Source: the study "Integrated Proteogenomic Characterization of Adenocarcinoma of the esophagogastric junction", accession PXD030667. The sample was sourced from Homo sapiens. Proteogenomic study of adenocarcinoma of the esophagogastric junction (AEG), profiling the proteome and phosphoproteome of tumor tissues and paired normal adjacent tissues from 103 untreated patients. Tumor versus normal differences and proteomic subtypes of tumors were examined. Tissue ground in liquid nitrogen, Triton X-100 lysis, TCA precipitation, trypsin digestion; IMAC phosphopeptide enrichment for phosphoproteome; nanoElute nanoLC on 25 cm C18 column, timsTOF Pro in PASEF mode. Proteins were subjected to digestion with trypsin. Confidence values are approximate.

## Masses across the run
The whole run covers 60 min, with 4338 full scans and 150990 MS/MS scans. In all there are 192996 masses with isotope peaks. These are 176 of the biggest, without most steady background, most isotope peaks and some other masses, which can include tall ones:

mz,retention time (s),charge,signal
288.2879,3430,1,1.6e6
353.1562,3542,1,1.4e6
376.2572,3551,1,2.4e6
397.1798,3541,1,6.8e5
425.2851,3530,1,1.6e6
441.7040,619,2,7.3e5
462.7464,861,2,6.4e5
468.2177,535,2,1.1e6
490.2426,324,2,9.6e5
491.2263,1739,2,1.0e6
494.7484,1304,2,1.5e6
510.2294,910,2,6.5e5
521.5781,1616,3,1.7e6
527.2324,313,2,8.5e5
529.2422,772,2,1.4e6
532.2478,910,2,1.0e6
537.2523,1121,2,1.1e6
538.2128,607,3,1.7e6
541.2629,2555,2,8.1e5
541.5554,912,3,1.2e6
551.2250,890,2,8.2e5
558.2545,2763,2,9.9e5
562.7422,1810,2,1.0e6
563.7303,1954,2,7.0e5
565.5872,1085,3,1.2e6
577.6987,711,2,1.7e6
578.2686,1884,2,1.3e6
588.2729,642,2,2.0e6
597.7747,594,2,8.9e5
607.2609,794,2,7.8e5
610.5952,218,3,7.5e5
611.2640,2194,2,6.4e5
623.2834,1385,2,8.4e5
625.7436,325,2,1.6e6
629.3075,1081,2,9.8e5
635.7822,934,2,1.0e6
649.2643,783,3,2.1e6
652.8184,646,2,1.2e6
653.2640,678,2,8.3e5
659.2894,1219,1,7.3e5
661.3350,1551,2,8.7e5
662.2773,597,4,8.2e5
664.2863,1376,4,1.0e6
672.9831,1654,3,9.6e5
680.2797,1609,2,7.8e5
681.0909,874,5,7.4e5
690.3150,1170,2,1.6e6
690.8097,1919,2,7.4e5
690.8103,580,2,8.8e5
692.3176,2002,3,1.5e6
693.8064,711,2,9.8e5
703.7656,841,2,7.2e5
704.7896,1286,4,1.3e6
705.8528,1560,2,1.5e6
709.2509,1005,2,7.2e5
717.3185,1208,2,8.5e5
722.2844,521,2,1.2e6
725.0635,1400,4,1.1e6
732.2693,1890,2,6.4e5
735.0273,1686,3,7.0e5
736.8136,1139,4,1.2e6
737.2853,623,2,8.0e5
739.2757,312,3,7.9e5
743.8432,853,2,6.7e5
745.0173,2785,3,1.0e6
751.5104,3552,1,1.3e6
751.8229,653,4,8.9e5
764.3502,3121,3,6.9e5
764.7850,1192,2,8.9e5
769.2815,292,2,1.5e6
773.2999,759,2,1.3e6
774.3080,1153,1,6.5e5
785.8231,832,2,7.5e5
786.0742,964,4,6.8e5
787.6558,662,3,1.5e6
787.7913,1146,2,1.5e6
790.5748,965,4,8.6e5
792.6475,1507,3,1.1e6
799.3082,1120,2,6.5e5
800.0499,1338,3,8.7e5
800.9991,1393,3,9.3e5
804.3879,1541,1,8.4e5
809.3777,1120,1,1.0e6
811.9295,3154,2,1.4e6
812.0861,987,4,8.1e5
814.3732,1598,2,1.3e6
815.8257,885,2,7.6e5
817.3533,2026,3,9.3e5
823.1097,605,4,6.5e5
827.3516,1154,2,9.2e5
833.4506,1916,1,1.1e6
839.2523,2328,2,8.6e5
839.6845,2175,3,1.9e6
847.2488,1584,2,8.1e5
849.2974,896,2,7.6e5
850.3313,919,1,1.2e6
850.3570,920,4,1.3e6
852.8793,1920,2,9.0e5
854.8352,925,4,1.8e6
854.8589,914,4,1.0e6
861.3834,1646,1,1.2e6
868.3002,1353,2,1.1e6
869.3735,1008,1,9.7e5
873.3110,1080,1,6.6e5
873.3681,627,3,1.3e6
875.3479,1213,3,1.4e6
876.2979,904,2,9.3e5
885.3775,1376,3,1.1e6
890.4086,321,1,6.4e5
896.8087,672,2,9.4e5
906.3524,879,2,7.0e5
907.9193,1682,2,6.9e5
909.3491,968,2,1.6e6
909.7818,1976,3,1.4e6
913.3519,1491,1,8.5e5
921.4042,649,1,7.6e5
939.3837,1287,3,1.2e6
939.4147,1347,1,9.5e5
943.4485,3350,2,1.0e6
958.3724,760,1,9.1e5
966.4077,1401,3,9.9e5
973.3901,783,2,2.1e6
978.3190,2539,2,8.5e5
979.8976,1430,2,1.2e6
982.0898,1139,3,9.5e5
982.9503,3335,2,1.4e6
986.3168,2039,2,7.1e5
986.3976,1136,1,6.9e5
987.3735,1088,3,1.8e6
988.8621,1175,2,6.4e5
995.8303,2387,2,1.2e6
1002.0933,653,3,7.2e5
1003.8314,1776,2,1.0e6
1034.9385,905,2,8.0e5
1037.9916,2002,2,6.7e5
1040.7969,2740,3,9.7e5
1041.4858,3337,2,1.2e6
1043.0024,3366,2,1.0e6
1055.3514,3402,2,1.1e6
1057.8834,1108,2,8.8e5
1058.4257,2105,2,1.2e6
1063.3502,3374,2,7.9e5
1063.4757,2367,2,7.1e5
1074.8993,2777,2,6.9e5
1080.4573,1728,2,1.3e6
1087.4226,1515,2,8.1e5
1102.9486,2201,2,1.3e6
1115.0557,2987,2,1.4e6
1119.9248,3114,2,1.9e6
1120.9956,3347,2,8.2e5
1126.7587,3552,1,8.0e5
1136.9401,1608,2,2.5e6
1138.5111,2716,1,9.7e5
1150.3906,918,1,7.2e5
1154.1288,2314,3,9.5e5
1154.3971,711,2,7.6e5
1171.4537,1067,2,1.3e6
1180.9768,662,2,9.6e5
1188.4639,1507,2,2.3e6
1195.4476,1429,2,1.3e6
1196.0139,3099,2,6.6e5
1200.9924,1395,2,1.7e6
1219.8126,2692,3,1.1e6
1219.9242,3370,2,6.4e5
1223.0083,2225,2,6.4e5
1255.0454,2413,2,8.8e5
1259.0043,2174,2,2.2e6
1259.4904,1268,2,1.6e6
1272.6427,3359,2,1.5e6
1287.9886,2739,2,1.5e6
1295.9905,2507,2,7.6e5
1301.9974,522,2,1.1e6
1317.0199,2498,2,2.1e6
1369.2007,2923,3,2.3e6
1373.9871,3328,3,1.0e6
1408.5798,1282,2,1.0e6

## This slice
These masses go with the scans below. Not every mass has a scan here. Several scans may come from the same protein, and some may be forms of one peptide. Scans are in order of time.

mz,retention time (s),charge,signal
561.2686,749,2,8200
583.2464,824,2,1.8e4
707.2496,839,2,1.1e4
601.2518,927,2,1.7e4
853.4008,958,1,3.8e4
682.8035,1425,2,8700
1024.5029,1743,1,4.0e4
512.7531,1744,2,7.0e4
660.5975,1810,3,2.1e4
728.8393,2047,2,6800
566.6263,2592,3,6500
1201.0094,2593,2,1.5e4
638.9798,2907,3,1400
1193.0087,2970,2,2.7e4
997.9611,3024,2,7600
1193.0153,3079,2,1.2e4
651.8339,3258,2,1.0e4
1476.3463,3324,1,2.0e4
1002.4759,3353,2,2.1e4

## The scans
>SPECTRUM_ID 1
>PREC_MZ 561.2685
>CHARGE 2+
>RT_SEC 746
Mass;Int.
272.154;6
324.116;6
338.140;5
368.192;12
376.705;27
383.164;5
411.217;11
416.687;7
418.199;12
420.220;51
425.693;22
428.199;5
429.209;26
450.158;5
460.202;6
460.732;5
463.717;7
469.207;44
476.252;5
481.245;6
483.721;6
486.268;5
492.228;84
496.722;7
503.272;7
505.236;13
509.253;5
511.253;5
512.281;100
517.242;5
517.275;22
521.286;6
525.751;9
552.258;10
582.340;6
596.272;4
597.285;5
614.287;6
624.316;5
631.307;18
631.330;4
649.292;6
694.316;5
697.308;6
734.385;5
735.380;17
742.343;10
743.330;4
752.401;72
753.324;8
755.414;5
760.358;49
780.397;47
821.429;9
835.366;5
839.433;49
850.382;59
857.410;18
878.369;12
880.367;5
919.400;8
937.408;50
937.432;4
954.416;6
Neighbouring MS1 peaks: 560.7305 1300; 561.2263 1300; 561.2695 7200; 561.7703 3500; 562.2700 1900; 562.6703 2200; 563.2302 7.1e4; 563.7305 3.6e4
Peptide: ALSPGRES[Phospho]PK
Conf.: 0.99
Alternatives: none
Protein: T-box transcription factor TBX2 (TBX2, Q13207)
Peak annotations: 376.71 [y7-H3PO4++], 416.69 [y7-H2O++], 420.22 [y8-H3PO4++], 425.69 [y7++], 460.20 [y8-H2O++], 469.21 [y8++], 512.28 [precursor-H3PO4++], 517.24 [y9-NH3++], 525.75 [y9++], 552.26 [precursor-H2O++], 582.34 [b6], 752.40 [y7-H3PO4], 753.32 [y6], 780.40 [b8-H3PO4], 839.43 [y8-H3PO4], 850.38 [y7], 878.37 [b8], 919.40 [y8-H2O], 937.41 [y8]

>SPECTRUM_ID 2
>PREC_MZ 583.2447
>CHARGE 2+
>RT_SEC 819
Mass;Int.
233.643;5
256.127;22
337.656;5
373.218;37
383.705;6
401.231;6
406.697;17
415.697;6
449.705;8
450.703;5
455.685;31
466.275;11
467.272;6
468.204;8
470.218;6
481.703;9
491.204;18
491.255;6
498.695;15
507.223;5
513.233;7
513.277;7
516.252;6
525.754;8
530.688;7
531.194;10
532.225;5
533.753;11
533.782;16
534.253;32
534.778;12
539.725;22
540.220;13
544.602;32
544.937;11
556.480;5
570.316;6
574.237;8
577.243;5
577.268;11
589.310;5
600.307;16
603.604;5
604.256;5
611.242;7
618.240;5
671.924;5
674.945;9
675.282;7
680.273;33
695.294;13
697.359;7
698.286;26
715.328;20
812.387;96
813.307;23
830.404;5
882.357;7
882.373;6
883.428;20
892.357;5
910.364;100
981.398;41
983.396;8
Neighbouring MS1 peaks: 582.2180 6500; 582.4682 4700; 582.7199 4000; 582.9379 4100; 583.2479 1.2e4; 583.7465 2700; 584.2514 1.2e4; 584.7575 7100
Peptide: SPAPDSAS[Phospho]PTR
Conf.: 0.98
Alternatives: none
Protein: T-box transcription factor TBX2 (TBX2, Q13207)
Peak annotations: 256.13 [b3], 373.22 [y3], 406.70 [y8-H3PO4++], 455.69 [y8++], 468.20 [b5], 491.20 [y9++], 513.28 [y5-H3PO4], 534.25 [precursor-H3PO4++], 539.73 [y10++], 540.22 [y4], 574.24 [precursor-H2O++], 600.31 [y6-H3PO4], 680.27 [y6-H2O], 695.29 [b8-H3PO4], 698.29 [y6], 715.33 [y7-H3PO4], 812.39 [y8-H3PO4], 813.31 [y7], 883.43 [y9-H3PO4], 892.36 [y8-H2O], 910.36 [y8], 981.40 [y9]

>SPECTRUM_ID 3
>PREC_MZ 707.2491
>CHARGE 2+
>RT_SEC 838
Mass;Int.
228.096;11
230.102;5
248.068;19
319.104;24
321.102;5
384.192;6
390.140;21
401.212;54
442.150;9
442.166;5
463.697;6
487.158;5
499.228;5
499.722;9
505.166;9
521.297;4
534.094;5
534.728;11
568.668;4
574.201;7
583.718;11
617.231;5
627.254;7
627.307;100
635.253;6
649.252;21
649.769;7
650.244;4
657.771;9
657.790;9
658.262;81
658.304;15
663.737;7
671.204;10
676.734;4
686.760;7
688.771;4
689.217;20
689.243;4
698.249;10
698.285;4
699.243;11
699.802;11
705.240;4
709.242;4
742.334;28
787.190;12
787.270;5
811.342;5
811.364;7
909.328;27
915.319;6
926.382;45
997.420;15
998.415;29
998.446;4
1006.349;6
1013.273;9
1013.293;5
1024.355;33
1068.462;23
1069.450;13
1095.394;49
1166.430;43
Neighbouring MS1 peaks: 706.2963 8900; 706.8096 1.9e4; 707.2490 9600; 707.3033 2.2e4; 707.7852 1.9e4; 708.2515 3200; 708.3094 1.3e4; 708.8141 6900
Peptide: SC[Carbamidomethyl]AADS[Phospho]DPEPER
Conf.: 0.99
Alternatives: none
Protein: T-box transcription factor TBX2 (TBX2, Q13207)
Peak annotations: 248.07 [b2], 319.10 [b3], 390.14 [b4], 401.21 [y3], 463.70 [y8-H3PO4++], 487.16 [b5-H2O], 505.17 [b5], 534.73 [y10-H3PO4++], 583.72 [y10++], 627.31 [y5], 658.26 [precursor-H3PO4++], 663.74 [y11++], 689.22 [b7-H3PO4], 698.25 [precursor-H2O++], 742.33 [y6], 787.19 [b7], 811.36 [y7-H3PO4], 909.33 [y7], 915.32 [b9-H3PO4], 926.38 [y8-H3PO4], 997.42 [y9-H3PO4], 1006.35 [y8-H2O], 1013.29 [b9], 1024.36 [y8], 1068.46 [y10-H3PO4], 1095.39 [y9], 1166.43 [y10]

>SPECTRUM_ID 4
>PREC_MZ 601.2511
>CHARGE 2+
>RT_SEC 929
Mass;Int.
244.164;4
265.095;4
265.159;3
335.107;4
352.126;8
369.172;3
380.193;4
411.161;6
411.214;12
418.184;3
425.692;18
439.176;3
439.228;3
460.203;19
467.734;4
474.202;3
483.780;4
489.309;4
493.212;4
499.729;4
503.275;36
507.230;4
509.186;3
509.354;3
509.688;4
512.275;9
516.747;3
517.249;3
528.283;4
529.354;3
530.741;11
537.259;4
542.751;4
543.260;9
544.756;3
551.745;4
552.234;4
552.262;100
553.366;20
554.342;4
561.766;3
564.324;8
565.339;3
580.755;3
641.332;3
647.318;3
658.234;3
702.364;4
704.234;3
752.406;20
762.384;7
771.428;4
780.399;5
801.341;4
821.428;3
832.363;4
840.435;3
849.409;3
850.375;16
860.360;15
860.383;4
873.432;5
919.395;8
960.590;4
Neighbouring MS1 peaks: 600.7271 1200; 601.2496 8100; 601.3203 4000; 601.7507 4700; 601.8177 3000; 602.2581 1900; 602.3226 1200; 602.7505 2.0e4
Compared with scan 1, the neutral mass is about 79.97 Da heavier. The peaks in common include scan 1's y7 and y7++. Shifted by that mass, divided by the ion's charge: that scan's y8++ to 509.19.
Peptide: ALS[Phospho]PGRES[Phospho]PK
Conf.: 0.99
Alternatives: none
Protein: T-box transcription factor TBX2 (TBX2, Q13207)
Peak annotations: 244.16 [y2], 352.13 [b3], 411.16 [y3], 425.69 [y7++], 460.20 [y8-H3PO4++], 509.19 [y8++], 509.69 [y8++ M+1], 516.75 [y9-H3PO4++], 517.25 [y9-H3PO4++ M+1], 552.26 [precursor-H3PO4++], 564.32 [b6-H3PO4], 752.41 [y7-H3PO4], 832.36 [y7-H2O], 850.38 [y7], 860.36 [b8-H3PO4], 919.40 [y8-H3PO4]

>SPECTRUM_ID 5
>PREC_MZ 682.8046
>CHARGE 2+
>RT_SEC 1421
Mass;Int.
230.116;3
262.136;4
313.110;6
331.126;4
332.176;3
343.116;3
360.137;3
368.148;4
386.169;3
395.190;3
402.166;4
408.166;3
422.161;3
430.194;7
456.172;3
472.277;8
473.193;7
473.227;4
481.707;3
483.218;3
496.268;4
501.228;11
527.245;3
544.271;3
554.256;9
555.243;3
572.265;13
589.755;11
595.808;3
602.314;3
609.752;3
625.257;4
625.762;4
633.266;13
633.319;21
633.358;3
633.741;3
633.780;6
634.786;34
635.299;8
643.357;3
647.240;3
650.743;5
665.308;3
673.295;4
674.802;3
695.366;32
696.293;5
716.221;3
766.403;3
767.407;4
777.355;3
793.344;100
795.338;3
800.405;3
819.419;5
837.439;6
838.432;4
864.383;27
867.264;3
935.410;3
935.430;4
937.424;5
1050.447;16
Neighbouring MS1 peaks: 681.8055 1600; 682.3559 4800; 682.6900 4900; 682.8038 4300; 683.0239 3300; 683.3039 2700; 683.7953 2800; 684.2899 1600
Peptide: VSQDAAPGS[Phospho]PLDK
Conf.: 0.99
Alternatives: none
Protein: Hydroxymethylglutaryl-CoA synthase, mitochondrial (HMGCS2, P54868)
Peak annotations: 262.14 [y2], 313.11 [int SQD-H2O], 331.13 [int SQD], 430.19 [b4], 472.28 [y4], 483.22 [b5-H2O], 501.23 [b5], 544.27 [a6], 554.26 [b6-H2O], 555.24 [b6-NH3], 572.27 [b6], 589.76 [y11++], 633.27 [y12++], 647.24 [int PGS[Phospho]PLD], 695.37 [y7-H3PO4], 696.29 [y6], 766.40 [y8-H3PO4], 793.34 [y7], 837.44 [y9-H3PO4], 864.38 [y8], 1050.45 [y10]

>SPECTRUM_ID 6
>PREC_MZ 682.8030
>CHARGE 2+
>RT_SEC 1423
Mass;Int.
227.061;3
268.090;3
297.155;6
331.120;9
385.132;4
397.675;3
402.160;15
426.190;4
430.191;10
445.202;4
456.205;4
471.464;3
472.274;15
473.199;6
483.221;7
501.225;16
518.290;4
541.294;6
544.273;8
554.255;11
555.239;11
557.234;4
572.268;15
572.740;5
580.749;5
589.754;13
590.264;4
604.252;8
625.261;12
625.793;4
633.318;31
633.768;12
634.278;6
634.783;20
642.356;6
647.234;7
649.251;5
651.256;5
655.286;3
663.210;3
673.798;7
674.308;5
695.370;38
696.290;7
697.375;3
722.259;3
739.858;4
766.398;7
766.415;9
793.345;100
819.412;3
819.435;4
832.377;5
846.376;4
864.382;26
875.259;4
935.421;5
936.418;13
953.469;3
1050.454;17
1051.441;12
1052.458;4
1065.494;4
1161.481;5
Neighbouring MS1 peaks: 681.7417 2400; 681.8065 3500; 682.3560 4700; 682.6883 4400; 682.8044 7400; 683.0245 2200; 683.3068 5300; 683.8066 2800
The same precursor as scan 5 and at about the same time. Shared peaks include that scan's b5, b6, y4, y6, y7, y8, y10 and y11++.
Peptide: VSQDAAPGS[Phospho]PLDK
Conf.: 0.99
Alternatives: none
Protein: Hydroxymethylglutaryl-CoA synthase, mitochondrial (HMGCS2, P54868)
Peak annotations: 297.16 [b3-H2O], 331.12 [int SQD], 402.16 [int SQDA], 430.19 [b4], 472.27 [y4], 483.22 [b5-H2O], 501.23 [b5], 541.29 [y5-H3PO4], 544.27 [a6], 554.26 [b6-H2O], 555.24 [b6-NH3], 572.27 [b6], 580.75 [y11-H2O++], 589.75 [y11++], 673.80 [precursor-H2O++], 695.37 [y7-H3PO4], 696.29 [y6], 766.42 [y8-H3PO4], 793.35 [y7], 846.38 [y8-H2O], 864.38 [y8], 935.42 [y9], 1050.45 [y10], 1161.48 [y11-NH3]

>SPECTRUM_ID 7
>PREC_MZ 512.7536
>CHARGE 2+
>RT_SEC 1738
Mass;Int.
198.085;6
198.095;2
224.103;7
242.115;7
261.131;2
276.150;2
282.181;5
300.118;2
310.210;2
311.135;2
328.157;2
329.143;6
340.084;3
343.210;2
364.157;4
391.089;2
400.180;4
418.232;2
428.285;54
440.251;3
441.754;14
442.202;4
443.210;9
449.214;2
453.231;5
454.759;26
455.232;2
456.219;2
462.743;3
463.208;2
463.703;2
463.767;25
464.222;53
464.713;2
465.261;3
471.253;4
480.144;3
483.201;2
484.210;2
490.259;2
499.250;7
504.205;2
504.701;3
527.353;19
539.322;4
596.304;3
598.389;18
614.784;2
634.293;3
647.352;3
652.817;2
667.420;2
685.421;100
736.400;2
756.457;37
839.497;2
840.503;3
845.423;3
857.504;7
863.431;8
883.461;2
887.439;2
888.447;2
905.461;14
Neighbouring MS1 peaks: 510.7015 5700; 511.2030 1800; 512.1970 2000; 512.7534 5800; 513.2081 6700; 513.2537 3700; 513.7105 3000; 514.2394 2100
Peptide: S[Phospho]TASAVPLAK
Conf.: 0.98
Alternatives: none
Protein: Hydroxymethylglutaryl-CoA synthase, mitochondrial (HMGCS2, P54868)
Peak annotations: 242.12 [b3-H3PO4], 282.18 [int PLA], 310.21 [int VPL], 329.14 [b4-H3PO4], 343.21 [y7++], 400.18 [b5-H3PO4], 428.29 [y4], 463.77 [precursor-H3PO4++], 480.14 [b5-H2O], 499.25 [b6-H3PO4], 527.35 [y5], 596.30 [b7-H3PO4], 598.39 [y6], 685.42 [y7], 756.46 [y8], 839.50 [y9-H2O], 857.50 [y9]

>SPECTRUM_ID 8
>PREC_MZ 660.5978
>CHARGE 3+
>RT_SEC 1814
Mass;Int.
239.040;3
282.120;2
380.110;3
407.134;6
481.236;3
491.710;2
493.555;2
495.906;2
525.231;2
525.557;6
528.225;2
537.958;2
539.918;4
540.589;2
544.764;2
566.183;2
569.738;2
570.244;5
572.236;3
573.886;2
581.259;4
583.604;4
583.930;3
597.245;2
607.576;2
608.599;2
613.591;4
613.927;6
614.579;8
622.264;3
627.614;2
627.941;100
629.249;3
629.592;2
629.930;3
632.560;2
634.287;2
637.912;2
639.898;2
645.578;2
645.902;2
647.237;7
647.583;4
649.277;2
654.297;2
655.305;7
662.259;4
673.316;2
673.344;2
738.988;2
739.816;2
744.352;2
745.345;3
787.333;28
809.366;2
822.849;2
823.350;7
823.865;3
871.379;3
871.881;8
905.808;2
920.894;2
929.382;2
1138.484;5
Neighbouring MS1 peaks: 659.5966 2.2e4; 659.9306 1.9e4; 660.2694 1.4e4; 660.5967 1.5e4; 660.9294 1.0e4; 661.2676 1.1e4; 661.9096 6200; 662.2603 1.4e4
Peptide: unidentified

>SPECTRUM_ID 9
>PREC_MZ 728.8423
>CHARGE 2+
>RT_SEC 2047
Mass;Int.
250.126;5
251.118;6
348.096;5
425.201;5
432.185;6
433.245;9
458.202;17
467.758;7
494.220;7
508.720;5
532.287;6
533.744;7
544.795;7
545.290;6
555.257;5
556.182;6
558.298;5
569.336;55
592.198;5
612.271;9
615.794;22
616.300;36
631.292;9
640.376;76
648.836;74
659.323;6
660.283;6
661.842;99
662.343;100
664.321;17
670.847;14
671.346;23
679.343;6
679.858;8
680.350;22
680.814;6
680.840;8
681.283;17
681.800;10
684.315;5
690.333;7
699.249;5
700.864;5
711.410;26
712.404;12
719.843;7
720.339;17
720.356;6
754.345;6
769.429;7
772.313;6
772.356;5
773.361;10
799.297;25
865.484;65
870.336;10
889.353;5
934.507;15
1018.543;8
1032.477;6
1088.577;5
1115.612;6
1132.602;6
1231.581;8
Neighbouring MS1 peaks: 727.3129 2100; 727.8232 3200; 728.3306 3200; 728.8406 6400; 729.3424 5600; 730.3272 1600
Peptide: EPPTS[Phospho]PGAAPSPLR
Conf.: 0.99
Alternatives: none
Protein: T-box transcription factor TBX2 (TBX2, Q13207)
Peak annotations: 425.20 [b4], 433.25 [y9++], 467.76 [y10-H3PO4++], 494.22 [b5-H3PO4], 569.34 [y5], 592.20 [b5], 615.79 [y12++], 640.38 [y6], 664.32 [y13++], 679.86 [precursor-H3PO4++], 711.41 [y7], 799.30 [b8-H2O], 865.48 [y9], 870.34 [b9-H2O], 934.51 [y10-H3PO4], 1032.48 [y10], 1132.60 [y12-H3PO4]

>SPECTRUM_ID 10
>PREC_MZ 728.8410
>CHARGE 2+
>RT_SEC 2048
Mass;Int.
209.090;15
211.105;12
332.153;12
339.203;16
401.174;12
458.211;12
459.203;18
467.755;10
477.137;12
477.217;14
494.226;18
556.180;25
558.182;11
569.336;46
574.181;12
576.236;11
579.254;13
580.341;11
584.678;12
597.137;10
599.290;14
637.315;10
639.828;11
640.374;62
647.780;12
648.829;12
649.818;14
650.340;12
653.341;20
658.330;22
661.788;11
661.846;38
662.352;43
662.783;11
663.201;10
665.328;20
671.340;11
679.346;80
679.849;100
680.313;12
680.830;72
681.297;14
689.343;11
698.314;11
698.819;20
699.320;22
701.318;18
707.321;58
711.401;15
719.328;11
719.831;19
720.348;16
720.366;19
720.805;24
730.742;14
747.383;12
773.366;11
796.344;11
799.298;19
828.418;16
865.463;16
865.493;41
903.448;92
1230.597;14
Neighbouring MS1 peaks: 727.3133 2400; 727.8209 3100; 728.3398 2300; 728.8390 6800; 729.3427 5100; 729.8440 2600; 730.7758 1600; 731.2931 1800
Same precursor as scan 9 and at about the same time. Shared peaks include scan 9's y5, y6, y7 and y9.
Peptide: EPPTS[Phospho]PGAAPSPLR
Conf.: 0.90
Alternatives: none
Protein: T-box transcription factor TBX2 (TBX2, Q13207)
Peak annotations: 209.09 [b2-H2O], 467.76 [y10-H3PO4++], 494.23 [b5-H3PO4], 569.34 [y5], 574.18 [b5-H2O], 640.37 [y6], 679.85 [precursor-H3PO4++], 711.40 [y7], 719.33 [b8-H3PO4], 719.83 [precursor-H2O++], 799.30 [b8-H2O], 865.49 [y9], 1230.60 [y12]

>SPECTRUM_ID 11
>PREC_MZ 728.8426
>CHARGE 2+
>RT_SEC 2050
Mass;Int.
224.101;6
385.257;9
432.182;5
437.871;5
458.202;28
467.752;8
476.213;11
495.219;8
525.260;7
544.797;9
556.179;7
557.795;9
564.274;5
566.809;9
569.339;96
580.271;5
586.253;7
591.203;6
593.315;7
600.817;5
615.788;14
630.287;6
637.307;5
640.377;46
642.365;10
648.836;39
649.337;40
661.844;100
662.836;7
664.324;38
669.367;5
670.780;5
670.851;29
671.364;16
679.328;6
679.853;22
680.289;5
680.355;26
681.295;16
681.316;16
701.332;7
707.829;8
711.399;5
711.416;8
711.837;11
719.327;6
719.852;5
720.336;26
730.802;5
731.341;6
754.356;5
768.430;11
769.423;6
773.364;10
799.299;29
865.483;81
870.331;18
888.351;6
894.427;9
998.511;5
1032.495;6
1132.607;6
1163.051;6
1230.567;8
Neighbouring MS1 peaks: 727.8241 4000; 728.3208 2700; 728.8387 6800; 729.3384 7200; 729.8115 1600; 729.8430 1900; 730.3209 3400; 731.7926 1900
Same precursor as scan 9 and at about the same time. Shared peaks include that scan's y5, y6, y7, y9, y10, y12++ and y13++.
Peptide: EPPTS[Phospho]PGAAPSPLR
Conf.: 0.98
Alternatives: none
Protein: T-box transcription factor TBX2 (TBX2, Q13207)
Peak annotations: 385.26 [y3], 467.75 [y10-H3PO4++], 566.81 [y12-H3PO4++], 569.34 [y5], 615.79 [y12++], 640.38 [y6], 664.32 [y13++], 679.85 [precursor-H3PO4++], 680.36 [precursor-H3PO4++ M+1], 711.42 [y7], 719.33 [b8-H3PO4], 719.85 [precursor-H2O++], 720.34 [precursor-NH3++], 768.43 [y8], 799.30 [b8-H2O], 865.48 [y9], 870.33 [b9-H2O], 888.35 [b9], 1032.50 [y10], 1132.61 [y12-H3PO4], 1230.57 [y12]

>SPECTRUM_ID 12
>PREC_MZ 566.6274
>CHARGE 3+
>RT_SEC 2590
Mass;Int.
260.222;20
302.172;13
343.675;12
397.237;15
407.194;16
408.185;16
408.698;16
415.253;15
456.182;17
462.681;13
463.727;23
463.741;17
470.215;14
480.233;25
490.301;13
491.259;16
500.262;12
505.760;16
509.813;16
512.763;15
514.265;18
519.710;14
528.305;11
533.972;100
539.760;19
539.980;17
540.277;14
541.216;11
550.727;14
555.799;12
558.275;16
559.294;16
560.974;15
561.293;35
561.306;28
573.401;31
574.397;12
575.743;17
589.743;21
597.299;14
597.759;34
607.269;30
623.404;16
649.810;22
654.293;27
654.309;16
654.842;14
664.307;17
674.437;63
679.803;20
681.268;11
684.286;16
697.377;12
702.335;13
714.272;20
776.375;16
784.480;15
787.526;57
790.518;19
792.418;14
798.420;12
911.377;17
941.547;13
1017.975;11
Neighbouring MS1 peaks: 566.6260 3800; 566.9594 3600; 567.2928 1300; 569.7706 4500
Peptide: NKRDS[Phospho]TEITSILLK
Conf.: 0.85
Alternatives: anything else [0.15]
Protein: E3 ubiquitin-protein ligase HACE1 (HACE1, Q8IYU2)
Peak annotations: 302.17 [int ITS], 407.19 [b7-H3PO4++], 415.25 [int ITSI], 456.18 [b7++], 463.74 [b8-H3PO4++], 514.27 [b4], 533.97 [precursor-H3PO4+++], 573.40 [y5], 597.76 [b10-H2O++], 654.31 [b11-H2O++], 674.44 [y6], 681.27 [b5], 776.38 [b13++], 787.53 [y7], 792.42 [y13++], 911.38 [b7]

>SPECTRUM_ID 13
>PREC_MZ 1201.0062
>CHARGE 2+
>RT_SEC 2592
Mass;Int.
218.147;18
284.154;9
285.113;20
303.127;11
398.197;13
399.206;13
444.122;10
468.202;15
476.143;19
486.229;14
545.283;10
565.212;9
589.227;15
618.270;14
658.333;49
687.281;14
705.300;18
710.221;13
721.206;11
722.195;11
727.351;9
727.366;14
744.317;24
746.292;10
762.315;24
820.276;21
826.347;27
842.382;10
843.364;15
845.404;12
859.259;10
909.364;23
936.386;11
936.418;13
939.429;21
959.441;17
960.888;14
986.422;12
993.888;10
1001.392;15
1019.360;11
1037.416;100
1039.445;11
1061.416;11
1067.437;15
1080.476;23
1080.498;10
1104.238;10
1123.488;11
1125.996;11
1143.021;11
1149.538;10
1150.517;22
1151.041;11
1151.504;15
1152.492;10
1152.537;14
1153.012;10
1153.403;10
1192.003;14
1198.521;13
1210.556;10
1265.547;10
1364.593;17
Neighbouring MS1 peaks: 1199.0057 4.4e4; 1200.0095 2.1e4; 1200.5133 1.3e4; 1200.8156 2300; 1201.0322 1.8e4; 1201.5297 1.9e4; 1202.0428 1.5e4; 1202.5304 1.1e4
Peptide: NSTLSDSGM[Oxidation]IDNLPDS[Phospho]PDEVAK
Conf.: 0.99
Alternatives: none
Protein: SH3 domain-binding protein 4 (SH3BP4, Q9P0V3)
Peak annotations: 218.15 [y2], 285.11 [b3-H2O], 303.13 [b3], 398.20 [b4-H2O], 486.23 [b5-NH3], 618.27 [b6], 658.33 [y6], 687.28 [b7-H2O], 705.30 [b7], 721.21 [int PDS[Phospho]PDE], 727.37 [y7-H3PO4], 744.32 [b8-H2O], 762.32 [b8], 842.38 [y8-H3PO4], 909.36 [b9], 939.43 [y9-H3PO4], 1037.42 [y9], 1150.52 [y10], 1192.00 [precursor-H2O++], 1364.59 [b13]

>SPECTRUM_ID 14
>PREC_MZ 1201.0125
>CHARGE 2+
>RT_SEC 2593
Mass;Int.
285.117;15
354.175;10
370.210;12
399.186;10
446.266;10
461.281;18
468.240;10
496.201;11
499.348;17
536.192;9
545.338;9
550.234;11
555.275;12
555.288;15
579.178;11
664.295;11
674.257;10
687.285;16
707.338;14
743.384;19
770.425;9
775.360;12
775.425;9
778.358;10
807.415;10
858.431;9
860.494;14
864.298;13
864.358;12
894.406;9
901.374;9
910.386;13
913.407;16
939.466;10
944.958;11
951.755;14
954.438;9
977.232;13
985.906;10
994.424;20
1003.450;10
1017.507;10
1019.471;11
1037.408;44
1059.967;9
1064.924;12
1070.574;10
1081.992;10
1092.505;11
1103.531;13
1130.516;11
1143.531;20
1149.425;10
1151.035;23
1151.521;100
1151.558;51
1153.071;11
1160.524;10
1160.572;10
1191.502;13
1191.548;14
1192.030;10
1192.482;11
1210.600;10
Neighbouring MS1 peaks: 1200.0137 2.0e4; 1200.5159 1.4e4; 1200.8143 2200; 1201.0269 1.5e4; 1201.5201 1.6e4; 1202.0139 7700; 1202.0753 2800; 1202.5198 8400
Peptide: NSTLSDSGM[Oxidation]IDNLPDS[Phospho]PDEVAK
Conf.: 0.60
Alternatives: anything else [0.40]
Protein: SH3 domain-binding protein 4 (SH3BP4, Q9P0V3), if the peptide is right
Peak annotations: 285.12 [b3-H2O], 399.19 [b4-NH3], 446.27 [y4], 687.29 [b7-H2O], 1037.41 [y9], 1192.48 [precursor-NH3++]

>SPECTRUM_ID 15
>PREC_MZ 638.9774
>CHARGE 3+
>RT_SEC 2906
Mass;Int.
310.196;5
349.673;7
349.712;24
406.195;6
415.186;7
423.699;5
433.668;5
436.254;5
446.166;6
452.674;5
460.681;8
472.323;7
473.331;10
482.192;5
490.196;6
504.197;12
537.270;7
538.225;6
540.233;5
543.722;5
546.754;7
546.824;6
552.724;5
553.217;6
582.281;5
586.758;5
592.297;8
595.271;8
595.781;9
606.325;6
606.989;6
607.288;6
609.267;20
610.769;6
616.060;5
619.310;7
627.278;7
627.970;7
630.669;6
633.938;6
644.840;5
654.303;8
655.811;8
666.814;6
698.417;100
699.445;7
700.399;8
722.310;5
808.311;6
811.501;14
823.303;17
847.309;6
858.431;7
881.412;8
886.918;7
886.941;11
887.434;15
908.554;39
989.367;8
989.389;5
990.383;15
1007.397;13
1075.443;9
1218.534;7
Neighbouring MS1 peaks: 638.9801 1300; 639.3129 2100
Peptide: AAGGNS[Phospho]REPSPLPELALR
Conf.: 0.90
Alternatives: none
Protein: T-box transcription factor TBX2 (TBX2, Q13207)
Peak annotations: 349.71 [y6++], 460.68 [b9++], 472.32 [y4], 504.20 [b10++], 543.72 [b11-H2O++], 546.82 [y10++], 552.72 [b11++], 606.33 [precursor-H3PO4+++], 609.27 [b12++], 698.42 [y6], 722.31 [b14++], 811.50 [y7], 823.30 [b8], 858.43 [y15++], 886.94 [y16++], 908.55 [y8], 989.39 [b10-H2O], 990.38 [b10-NH3], 1007.40 [b10]

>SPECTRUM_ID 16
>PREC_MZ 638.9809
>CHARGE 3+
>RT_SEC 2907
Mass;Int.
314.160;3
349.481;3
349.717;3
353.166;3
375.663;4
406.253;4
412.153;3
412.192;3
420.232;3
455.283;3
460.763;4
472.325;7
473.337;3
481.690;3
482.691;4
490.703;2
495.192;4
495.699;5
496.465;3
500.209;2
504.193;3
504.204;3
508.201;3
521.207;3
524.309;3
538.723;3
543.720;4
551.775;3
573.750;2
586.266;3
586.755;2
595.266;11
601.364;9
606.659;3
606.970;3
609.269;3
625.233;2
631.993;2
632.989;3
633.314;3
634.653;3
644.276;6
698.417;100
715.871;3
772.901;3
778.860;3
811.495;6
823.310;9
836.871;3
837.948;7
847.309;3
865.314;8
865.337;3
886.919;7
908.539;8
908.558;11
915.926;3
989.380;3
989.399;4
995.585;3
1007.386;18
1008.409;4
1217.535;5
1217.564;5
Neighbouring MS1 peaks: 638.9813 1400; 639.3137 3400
Same precursor as scan 15 and at about the same time. Recurring here: that scan's b10, b10++, b12++, y4, y6, y6++, y7 and y8.
Peptide: AAGGNS[Phospho]REPSPLPELALR
Conf.: 0.98
Alternatives: none
Protein: T-box transcription factor TBX2 (TBX2, Q13207)
Peak annotations: 349.72 [y6++], 406.25 [y7++], 412.15 [b8++], 472.33 [y4], 495.19 [b10-H2O++], 504.20 [b10++], 524.31 [int PELAL], 543.72 [b11-H2O++], 601.36 [y5], 609.27 [b12++], 632.99 [precursor-H2O+++], 633.31 [precursor-NH3+++], 698.42 [y6], 772.90 [y13++], 778.86 [b15++], 811.50 [y7], 823.31 [b8], 837.95 [y16-H3PO4++], 908.56 [y8], 989.38 [b10-H2O], 995.59 [y9], 1007.39 [b10], 1217.54 [b12]

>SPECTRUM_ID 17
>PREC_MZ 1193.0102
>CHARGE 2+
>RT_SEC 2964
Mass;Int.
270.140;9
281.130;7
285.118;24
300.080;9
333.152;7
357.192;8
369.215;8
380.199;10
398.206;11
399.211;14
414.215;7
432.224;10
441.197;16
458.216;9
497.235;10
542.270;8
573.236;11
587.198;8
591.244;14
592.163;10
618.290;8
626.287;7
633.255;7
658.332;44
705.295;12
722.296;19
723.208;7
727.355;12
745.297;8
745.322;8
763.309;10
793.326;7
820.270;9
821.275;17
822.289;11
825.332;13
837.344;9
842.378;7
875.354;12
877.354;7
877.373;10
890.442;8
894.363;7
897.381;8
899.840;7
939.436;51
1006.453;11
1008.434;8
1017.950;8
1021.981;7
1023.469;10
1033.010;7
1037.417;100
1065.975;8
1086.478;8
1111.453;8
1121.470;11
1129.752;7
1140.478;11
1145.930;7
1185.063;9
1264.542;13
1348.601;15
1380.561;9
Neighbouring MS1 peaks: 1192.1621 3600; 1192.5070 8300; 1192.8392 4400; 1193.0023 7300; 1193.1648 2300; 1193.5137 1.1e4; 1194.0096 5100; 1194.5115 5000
Against scan 13, the neutral mass is about 15.99 Da lighter. Recurring here: that scan's b7, y6 and y9. Moved by the same mass: scan 13's b13 to 1348.60.
Peptide: NSTLSDSGMIDNLPDS[Phospho]PDEVAK
Conf.: 0.90
Alternatives: none
Protein: SH3 domain-binding protein 4 (SH3BP4, Q9P0V3)
Peak annotations: 285.12 [b3-H2O], 398.21 [b4-H2O], 441.20 [int PDEV], 592.16 [int PDS[Phospho]PD], 658.33 [y6], 705.30 [b7], 727.36 [y7-H3PO4], 745.30 [b8-NH3], 825.33 [y7], 842.38 [y8-H3PO4], 875.35 [b9-H2O], 939.44 [y9-H3PO4], 1006.45 [b10], 1037.42 [y9], 1121.47 [b11], 1264.54 [y11], 1348.60 [b13]

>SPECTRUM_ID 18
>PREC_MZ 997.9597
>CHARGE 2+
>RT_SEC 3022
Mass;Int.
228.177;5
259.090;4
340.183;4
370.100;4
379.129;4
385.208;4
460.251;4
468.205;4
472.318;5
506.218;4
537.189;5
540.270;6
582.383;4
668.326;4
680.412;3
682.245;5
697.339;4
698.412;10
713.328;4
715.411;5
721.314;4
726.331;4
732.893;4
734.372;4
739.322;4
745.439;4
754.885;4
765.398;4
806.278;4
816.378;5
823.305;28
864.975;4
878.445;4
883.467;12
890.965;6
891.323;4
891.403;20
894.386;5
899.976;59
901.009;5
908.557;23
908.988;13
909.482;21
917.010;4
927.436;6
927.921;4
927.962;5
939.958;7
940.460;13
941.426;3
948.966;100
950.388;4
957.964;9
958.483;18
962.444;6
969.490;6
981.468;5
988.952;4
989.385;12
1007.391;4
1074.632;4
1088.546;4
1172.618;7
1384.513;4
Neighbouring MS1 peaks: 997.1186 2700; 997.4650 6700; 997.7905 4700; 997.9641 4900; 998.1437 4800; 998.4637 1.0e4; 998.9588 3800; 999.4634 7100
Against scan 16, this peptide measures about 79.98 Da heavier. Shared peaks include that scan's b8, y4, y6 and y8.
Peptide: AAGGNS[Phospho]REPS[Phospho]PLPELALR
Conf.: 0.90
Alternatives: none
Protein: T-box transcription factor TBX2 (TBX2, Q13207)
Peak annotations: 340.18 [int LPE], 472.32 [y4], 680.41 [y6-H2O], 698.41 [y6], 806.28 [b8-NH3], 823.31 [b8], 908.56 [y8], 948.97 [precursor-H3PO4++], 962.44 [y17++], 988.95 [precursor-H2O++], 989.39 [b10-H3PO4], 1074.63 [y10-H3PO4], 1172.62 [y10]

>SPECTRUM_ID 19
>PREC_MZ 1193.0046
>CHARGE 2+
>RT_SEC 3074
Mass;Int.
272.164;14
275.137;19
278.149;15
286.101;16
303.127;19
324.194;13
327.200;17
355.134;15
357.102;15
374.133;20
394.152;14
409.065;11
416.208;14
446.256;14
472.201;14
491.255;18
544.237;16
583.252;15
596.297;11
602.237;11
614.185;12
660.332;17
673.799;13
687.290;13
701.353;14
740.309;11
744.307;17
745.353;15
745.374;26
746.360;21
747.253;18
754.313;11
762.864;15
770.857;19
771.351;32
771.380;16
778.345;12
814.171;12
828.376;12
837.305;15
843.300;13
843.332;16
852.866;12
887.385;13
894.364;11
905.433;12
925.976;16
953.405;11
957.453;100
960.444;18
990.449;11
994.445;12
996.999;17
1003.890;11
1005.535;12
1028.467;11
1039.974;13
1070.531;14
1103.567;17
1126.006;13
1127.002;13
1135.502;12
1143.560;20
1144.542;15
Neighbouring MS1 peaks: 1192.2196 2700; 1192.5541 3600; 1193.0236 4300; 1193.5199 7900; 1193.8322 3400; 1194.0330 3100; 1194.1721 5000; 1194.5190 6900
Peptide: NSTLSDS[Phospho]GMIDNLPDSPDEVAK
Conf.: 0.75
Alternatives: NSTLS[Phospho]DSGMIDNLPDSPDEVAK [0.15]
Protein: SH3 domain-binding protein 4 (SH3BP4, Q9P0V3)
Peak annotations (best match): 275.14 [a3], 286.10 [b3-NH3], 303.13 [b3], 416.21 [b4], 446.26 [y4], 687.29 [b7-H3PO4], 744.31 [b8-H3PO4], 745.37 [y7], 957.45 [y9], 1070.53 [y10], 1127.00 [y21-H2O++]

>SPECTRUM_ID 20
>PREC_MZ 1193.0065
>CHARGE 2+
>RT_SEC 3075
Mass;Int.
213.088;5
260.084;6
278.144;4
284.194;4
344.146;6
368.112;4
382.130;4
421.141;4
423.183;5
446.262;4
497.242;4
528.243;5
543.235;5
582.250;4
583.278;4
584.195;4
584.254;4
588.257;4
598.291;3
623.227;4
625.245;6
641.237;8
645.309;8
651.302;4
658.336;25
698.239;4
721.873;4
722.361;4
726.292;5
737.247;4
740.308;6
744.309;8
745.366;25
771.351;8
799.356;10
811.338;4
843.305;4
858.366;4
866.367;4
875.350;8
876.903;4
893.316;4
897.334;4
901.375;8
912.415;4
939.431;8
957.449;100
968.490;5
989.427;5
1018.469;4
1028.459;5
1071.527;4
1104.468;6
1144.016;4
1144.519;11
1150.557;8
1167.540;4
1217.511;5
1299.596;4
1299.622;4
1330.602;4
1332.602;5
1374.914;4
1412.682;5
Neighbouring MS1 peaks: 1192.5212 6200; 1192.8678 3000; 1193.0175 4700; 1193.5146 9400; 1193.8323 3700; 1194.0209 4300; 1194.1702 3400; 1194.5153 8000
Peptide: NSTLS[Phospho]DSGMIDNLPDSPDEVAK
Conf.: 0.45
Alternatives: NSTLSDS[Phospho]GMIDNLPDSPDEVAK [0.15]; NS[Phospho]TLSDSGMIDNLPDSPDEVAK [0.15]; NST[Phospho]LSDSGMIDNLPDSPDEVAK [0.15]
Protein: SH3 domain-binding protein 4 (SH3BP4, Q9P0V3)
Peak annotations (best match): 213.09 [int PD], 260.08 [int DSG], 344.15 [int DEV], 446.26 [y4], 641.24 [int PDSPDE], 658.34 [y6], 698.24 [b6], 744.31 [b8-H3PO4], 745.37 [y7], 875.35 [b9-H3PO4], 939.43 [y9-H2O], 957.45 [y9], 1144.02 [precursor-H3PO4++], 1144.52 [precursor-H3PO4++ M+1], 1167.54 [y11-NH3], 1217.51 [b12-H3PO4], 1299.60 [y12], 1330.60 [b13-H3PO4], 1412.68 [y13]

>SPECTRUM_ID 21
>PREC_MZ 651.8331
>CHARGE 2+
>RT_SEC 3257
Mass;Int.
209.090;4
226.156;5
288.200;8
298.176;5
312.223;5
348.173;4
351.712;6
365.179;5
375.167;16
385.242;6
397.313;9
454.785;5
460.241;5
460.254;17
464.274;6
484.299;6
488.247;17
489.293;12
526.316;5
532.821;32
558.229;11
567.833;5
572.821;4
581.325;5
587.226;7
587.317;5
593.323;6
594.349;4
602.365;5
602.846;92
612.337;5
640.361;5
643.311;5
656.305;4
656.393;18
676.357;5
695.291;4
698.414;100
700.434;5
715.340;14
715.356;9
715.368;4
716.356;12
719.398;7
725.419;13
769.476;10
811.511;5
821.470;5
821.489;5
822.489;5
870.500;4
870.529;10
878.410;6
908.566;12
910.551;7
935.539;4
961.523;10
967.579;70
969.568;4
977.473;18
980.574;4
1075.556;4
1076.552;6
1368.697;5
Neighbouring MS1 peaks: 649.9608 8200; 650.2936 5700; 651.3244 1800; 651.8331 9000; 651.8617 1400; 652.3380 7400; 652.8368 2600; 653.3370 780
Peptide: EPS[Phospho]PLPELALR isolated at M+1
Conf.: 0.99
Alternatives: none
Protein: T-box transcription factor TBX2 (TBX2, Q13207)
Peak annotations: 209.09 [b2-H2O], 288.20 [y2], 454.79 [y8++], 489.29 [y9-H3PO4++], 698.41 [y6], 811.51 [y7], 908.57 [y8], 1075.56 [y9], 1076.55 [y9 M+1]

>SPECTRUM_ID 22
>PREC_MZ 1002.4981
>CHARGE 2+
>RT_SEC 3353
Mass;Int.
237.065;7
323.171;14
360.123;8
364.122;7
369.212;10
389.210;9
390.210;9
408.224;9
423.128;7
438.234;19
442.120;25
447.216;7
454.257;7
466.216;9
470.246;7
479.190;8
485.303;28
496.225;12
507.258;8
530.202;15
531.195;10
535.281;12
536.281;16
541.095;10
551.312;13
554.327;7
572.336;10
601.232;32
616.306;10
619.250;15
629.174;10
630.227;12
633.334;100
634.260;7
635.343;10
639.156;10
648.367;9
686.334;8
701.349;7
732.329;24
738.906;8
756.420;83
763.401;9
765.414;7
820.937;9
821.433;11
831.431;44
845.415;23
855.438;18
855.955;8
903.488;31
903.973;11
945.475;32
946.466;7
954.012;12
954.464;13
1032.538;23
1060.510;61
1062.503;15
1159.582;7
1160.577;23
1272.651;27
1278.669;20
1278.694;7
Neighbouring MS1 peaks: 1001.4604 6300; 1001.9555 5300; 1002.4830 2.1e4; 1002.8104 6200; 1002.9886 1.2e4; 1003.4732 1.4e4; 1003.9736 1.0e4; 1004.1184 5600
Peptide: VPS[Phospho]PSALLVDNPTPFGNAK
Conf.: 0.95
Alternatives: none
Protein: SH3 domain-binding protein 4 (SH3BP4, Q9P0V3)
Peak annotations: 364.12 [b3], 369.21 [int PSAL], 389.21 [y4], 423.13 [int S[Phospho]PSA], 530.20 [b5-H2O], 536.28 [y5], 601.23 [b6-H2O], 616.31 [y6-NH3], 619.25 [b6], 633.33 [y6], 732.33 [b7], 763.40 [y15-H2O++], 820.94 [y16++], 821.43 [y16++ M+1], 831.43 [y8], 845.42 [b8], 855.44 [y17-H3PO4++], 903.97 [y18-H3PO4++], 945.48 [y9], 1060.51 [y10], 1159.58 [y11], 1272.65 [y12]

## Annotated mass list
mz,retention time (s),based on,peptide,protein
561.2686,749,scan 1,ALSPGRES[Phospho]PK,TBX2
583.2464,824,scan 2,SPAPDSAS[Phospho]PTR,TBX2
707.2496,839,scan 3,SC[Carbamidomethyl]AADS[Phospho]DPEPER,TBX2
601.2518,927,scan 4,ALS[Phospho]PGRES[Phospho]PK,TBX2
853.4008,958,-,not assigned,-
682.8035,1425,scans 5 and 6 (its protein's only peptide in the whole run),VSQDAAPGS[Phospho]PLDK,HMGCS2 (rests on one peptide)
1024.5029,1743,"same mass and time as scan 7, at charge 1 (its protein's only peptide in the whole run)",S[Phospho]TASAVPLAK,HMGCS2 (rests on one peptide)
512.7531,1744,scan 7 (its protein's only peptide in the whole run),S[Phospho]TASAVPLAK,HMGCS2 (rests on one peptide)
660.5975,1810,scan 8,not assigned,-
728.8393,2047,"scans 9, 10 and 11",EPPTS[Phospho]PGAAPSPLR,TBX2
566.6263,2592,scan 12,NKRDS[Phospho]TEITSILLK,HACE1
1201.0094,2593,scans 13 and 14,NSTLSDSGM[Oxidation]IDNLPDS[Phospho]PDEVAK,SH3BP4
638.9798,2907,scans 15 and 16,AAGGNS[Phospho]REPSPLPELALR,TBX2
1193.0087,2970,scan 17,NSTLSDSGMIDNLPDS[Phospho]PDEVAK,SH3BP4
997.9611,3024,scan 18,AAGGNS[Phospho]REPS[Phospho]PLPELALR,TBX2
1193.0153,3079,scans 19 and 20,NSTLSDS[Phospho]GMIDNLPDSPDEVAK (site uncertain),SH3BP4
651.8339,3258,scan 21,EPS[Phospho]PLPELALR isolated at M+1,TBX2
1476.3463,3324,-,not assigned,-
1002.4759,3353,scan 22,VPS[Phospho]PSALLVDNPTPFGNAK,SH3BP4

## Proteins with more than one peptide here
- Scans 1, 2, 3, 4, 9, 10, 11, 15, 16, 18 and 21: 6 peptides of T-box transcription factor TBX2 (TBX2, Q13207). These scans cover residues 332-345, 355-366, 379-389, 648-665 and 703-712 of its 712 residues.
- Scans 5, 6 and 7: 2 peptides of Hydroxymethylglutaryl-CoA synthase, mitochondrial (HMGCS2, P54868). These scans cover residues 37-46 and 425-437 of its 508 residues.
- Scans 13, 17, 19, 20 and 22: 2 peptides of SH3 domain-binding protein 4 (SH3BP4, Q9P0V3). These scans cover residues 40-58 and 116-137 of its 963 residues. Scan 14 may belong here too.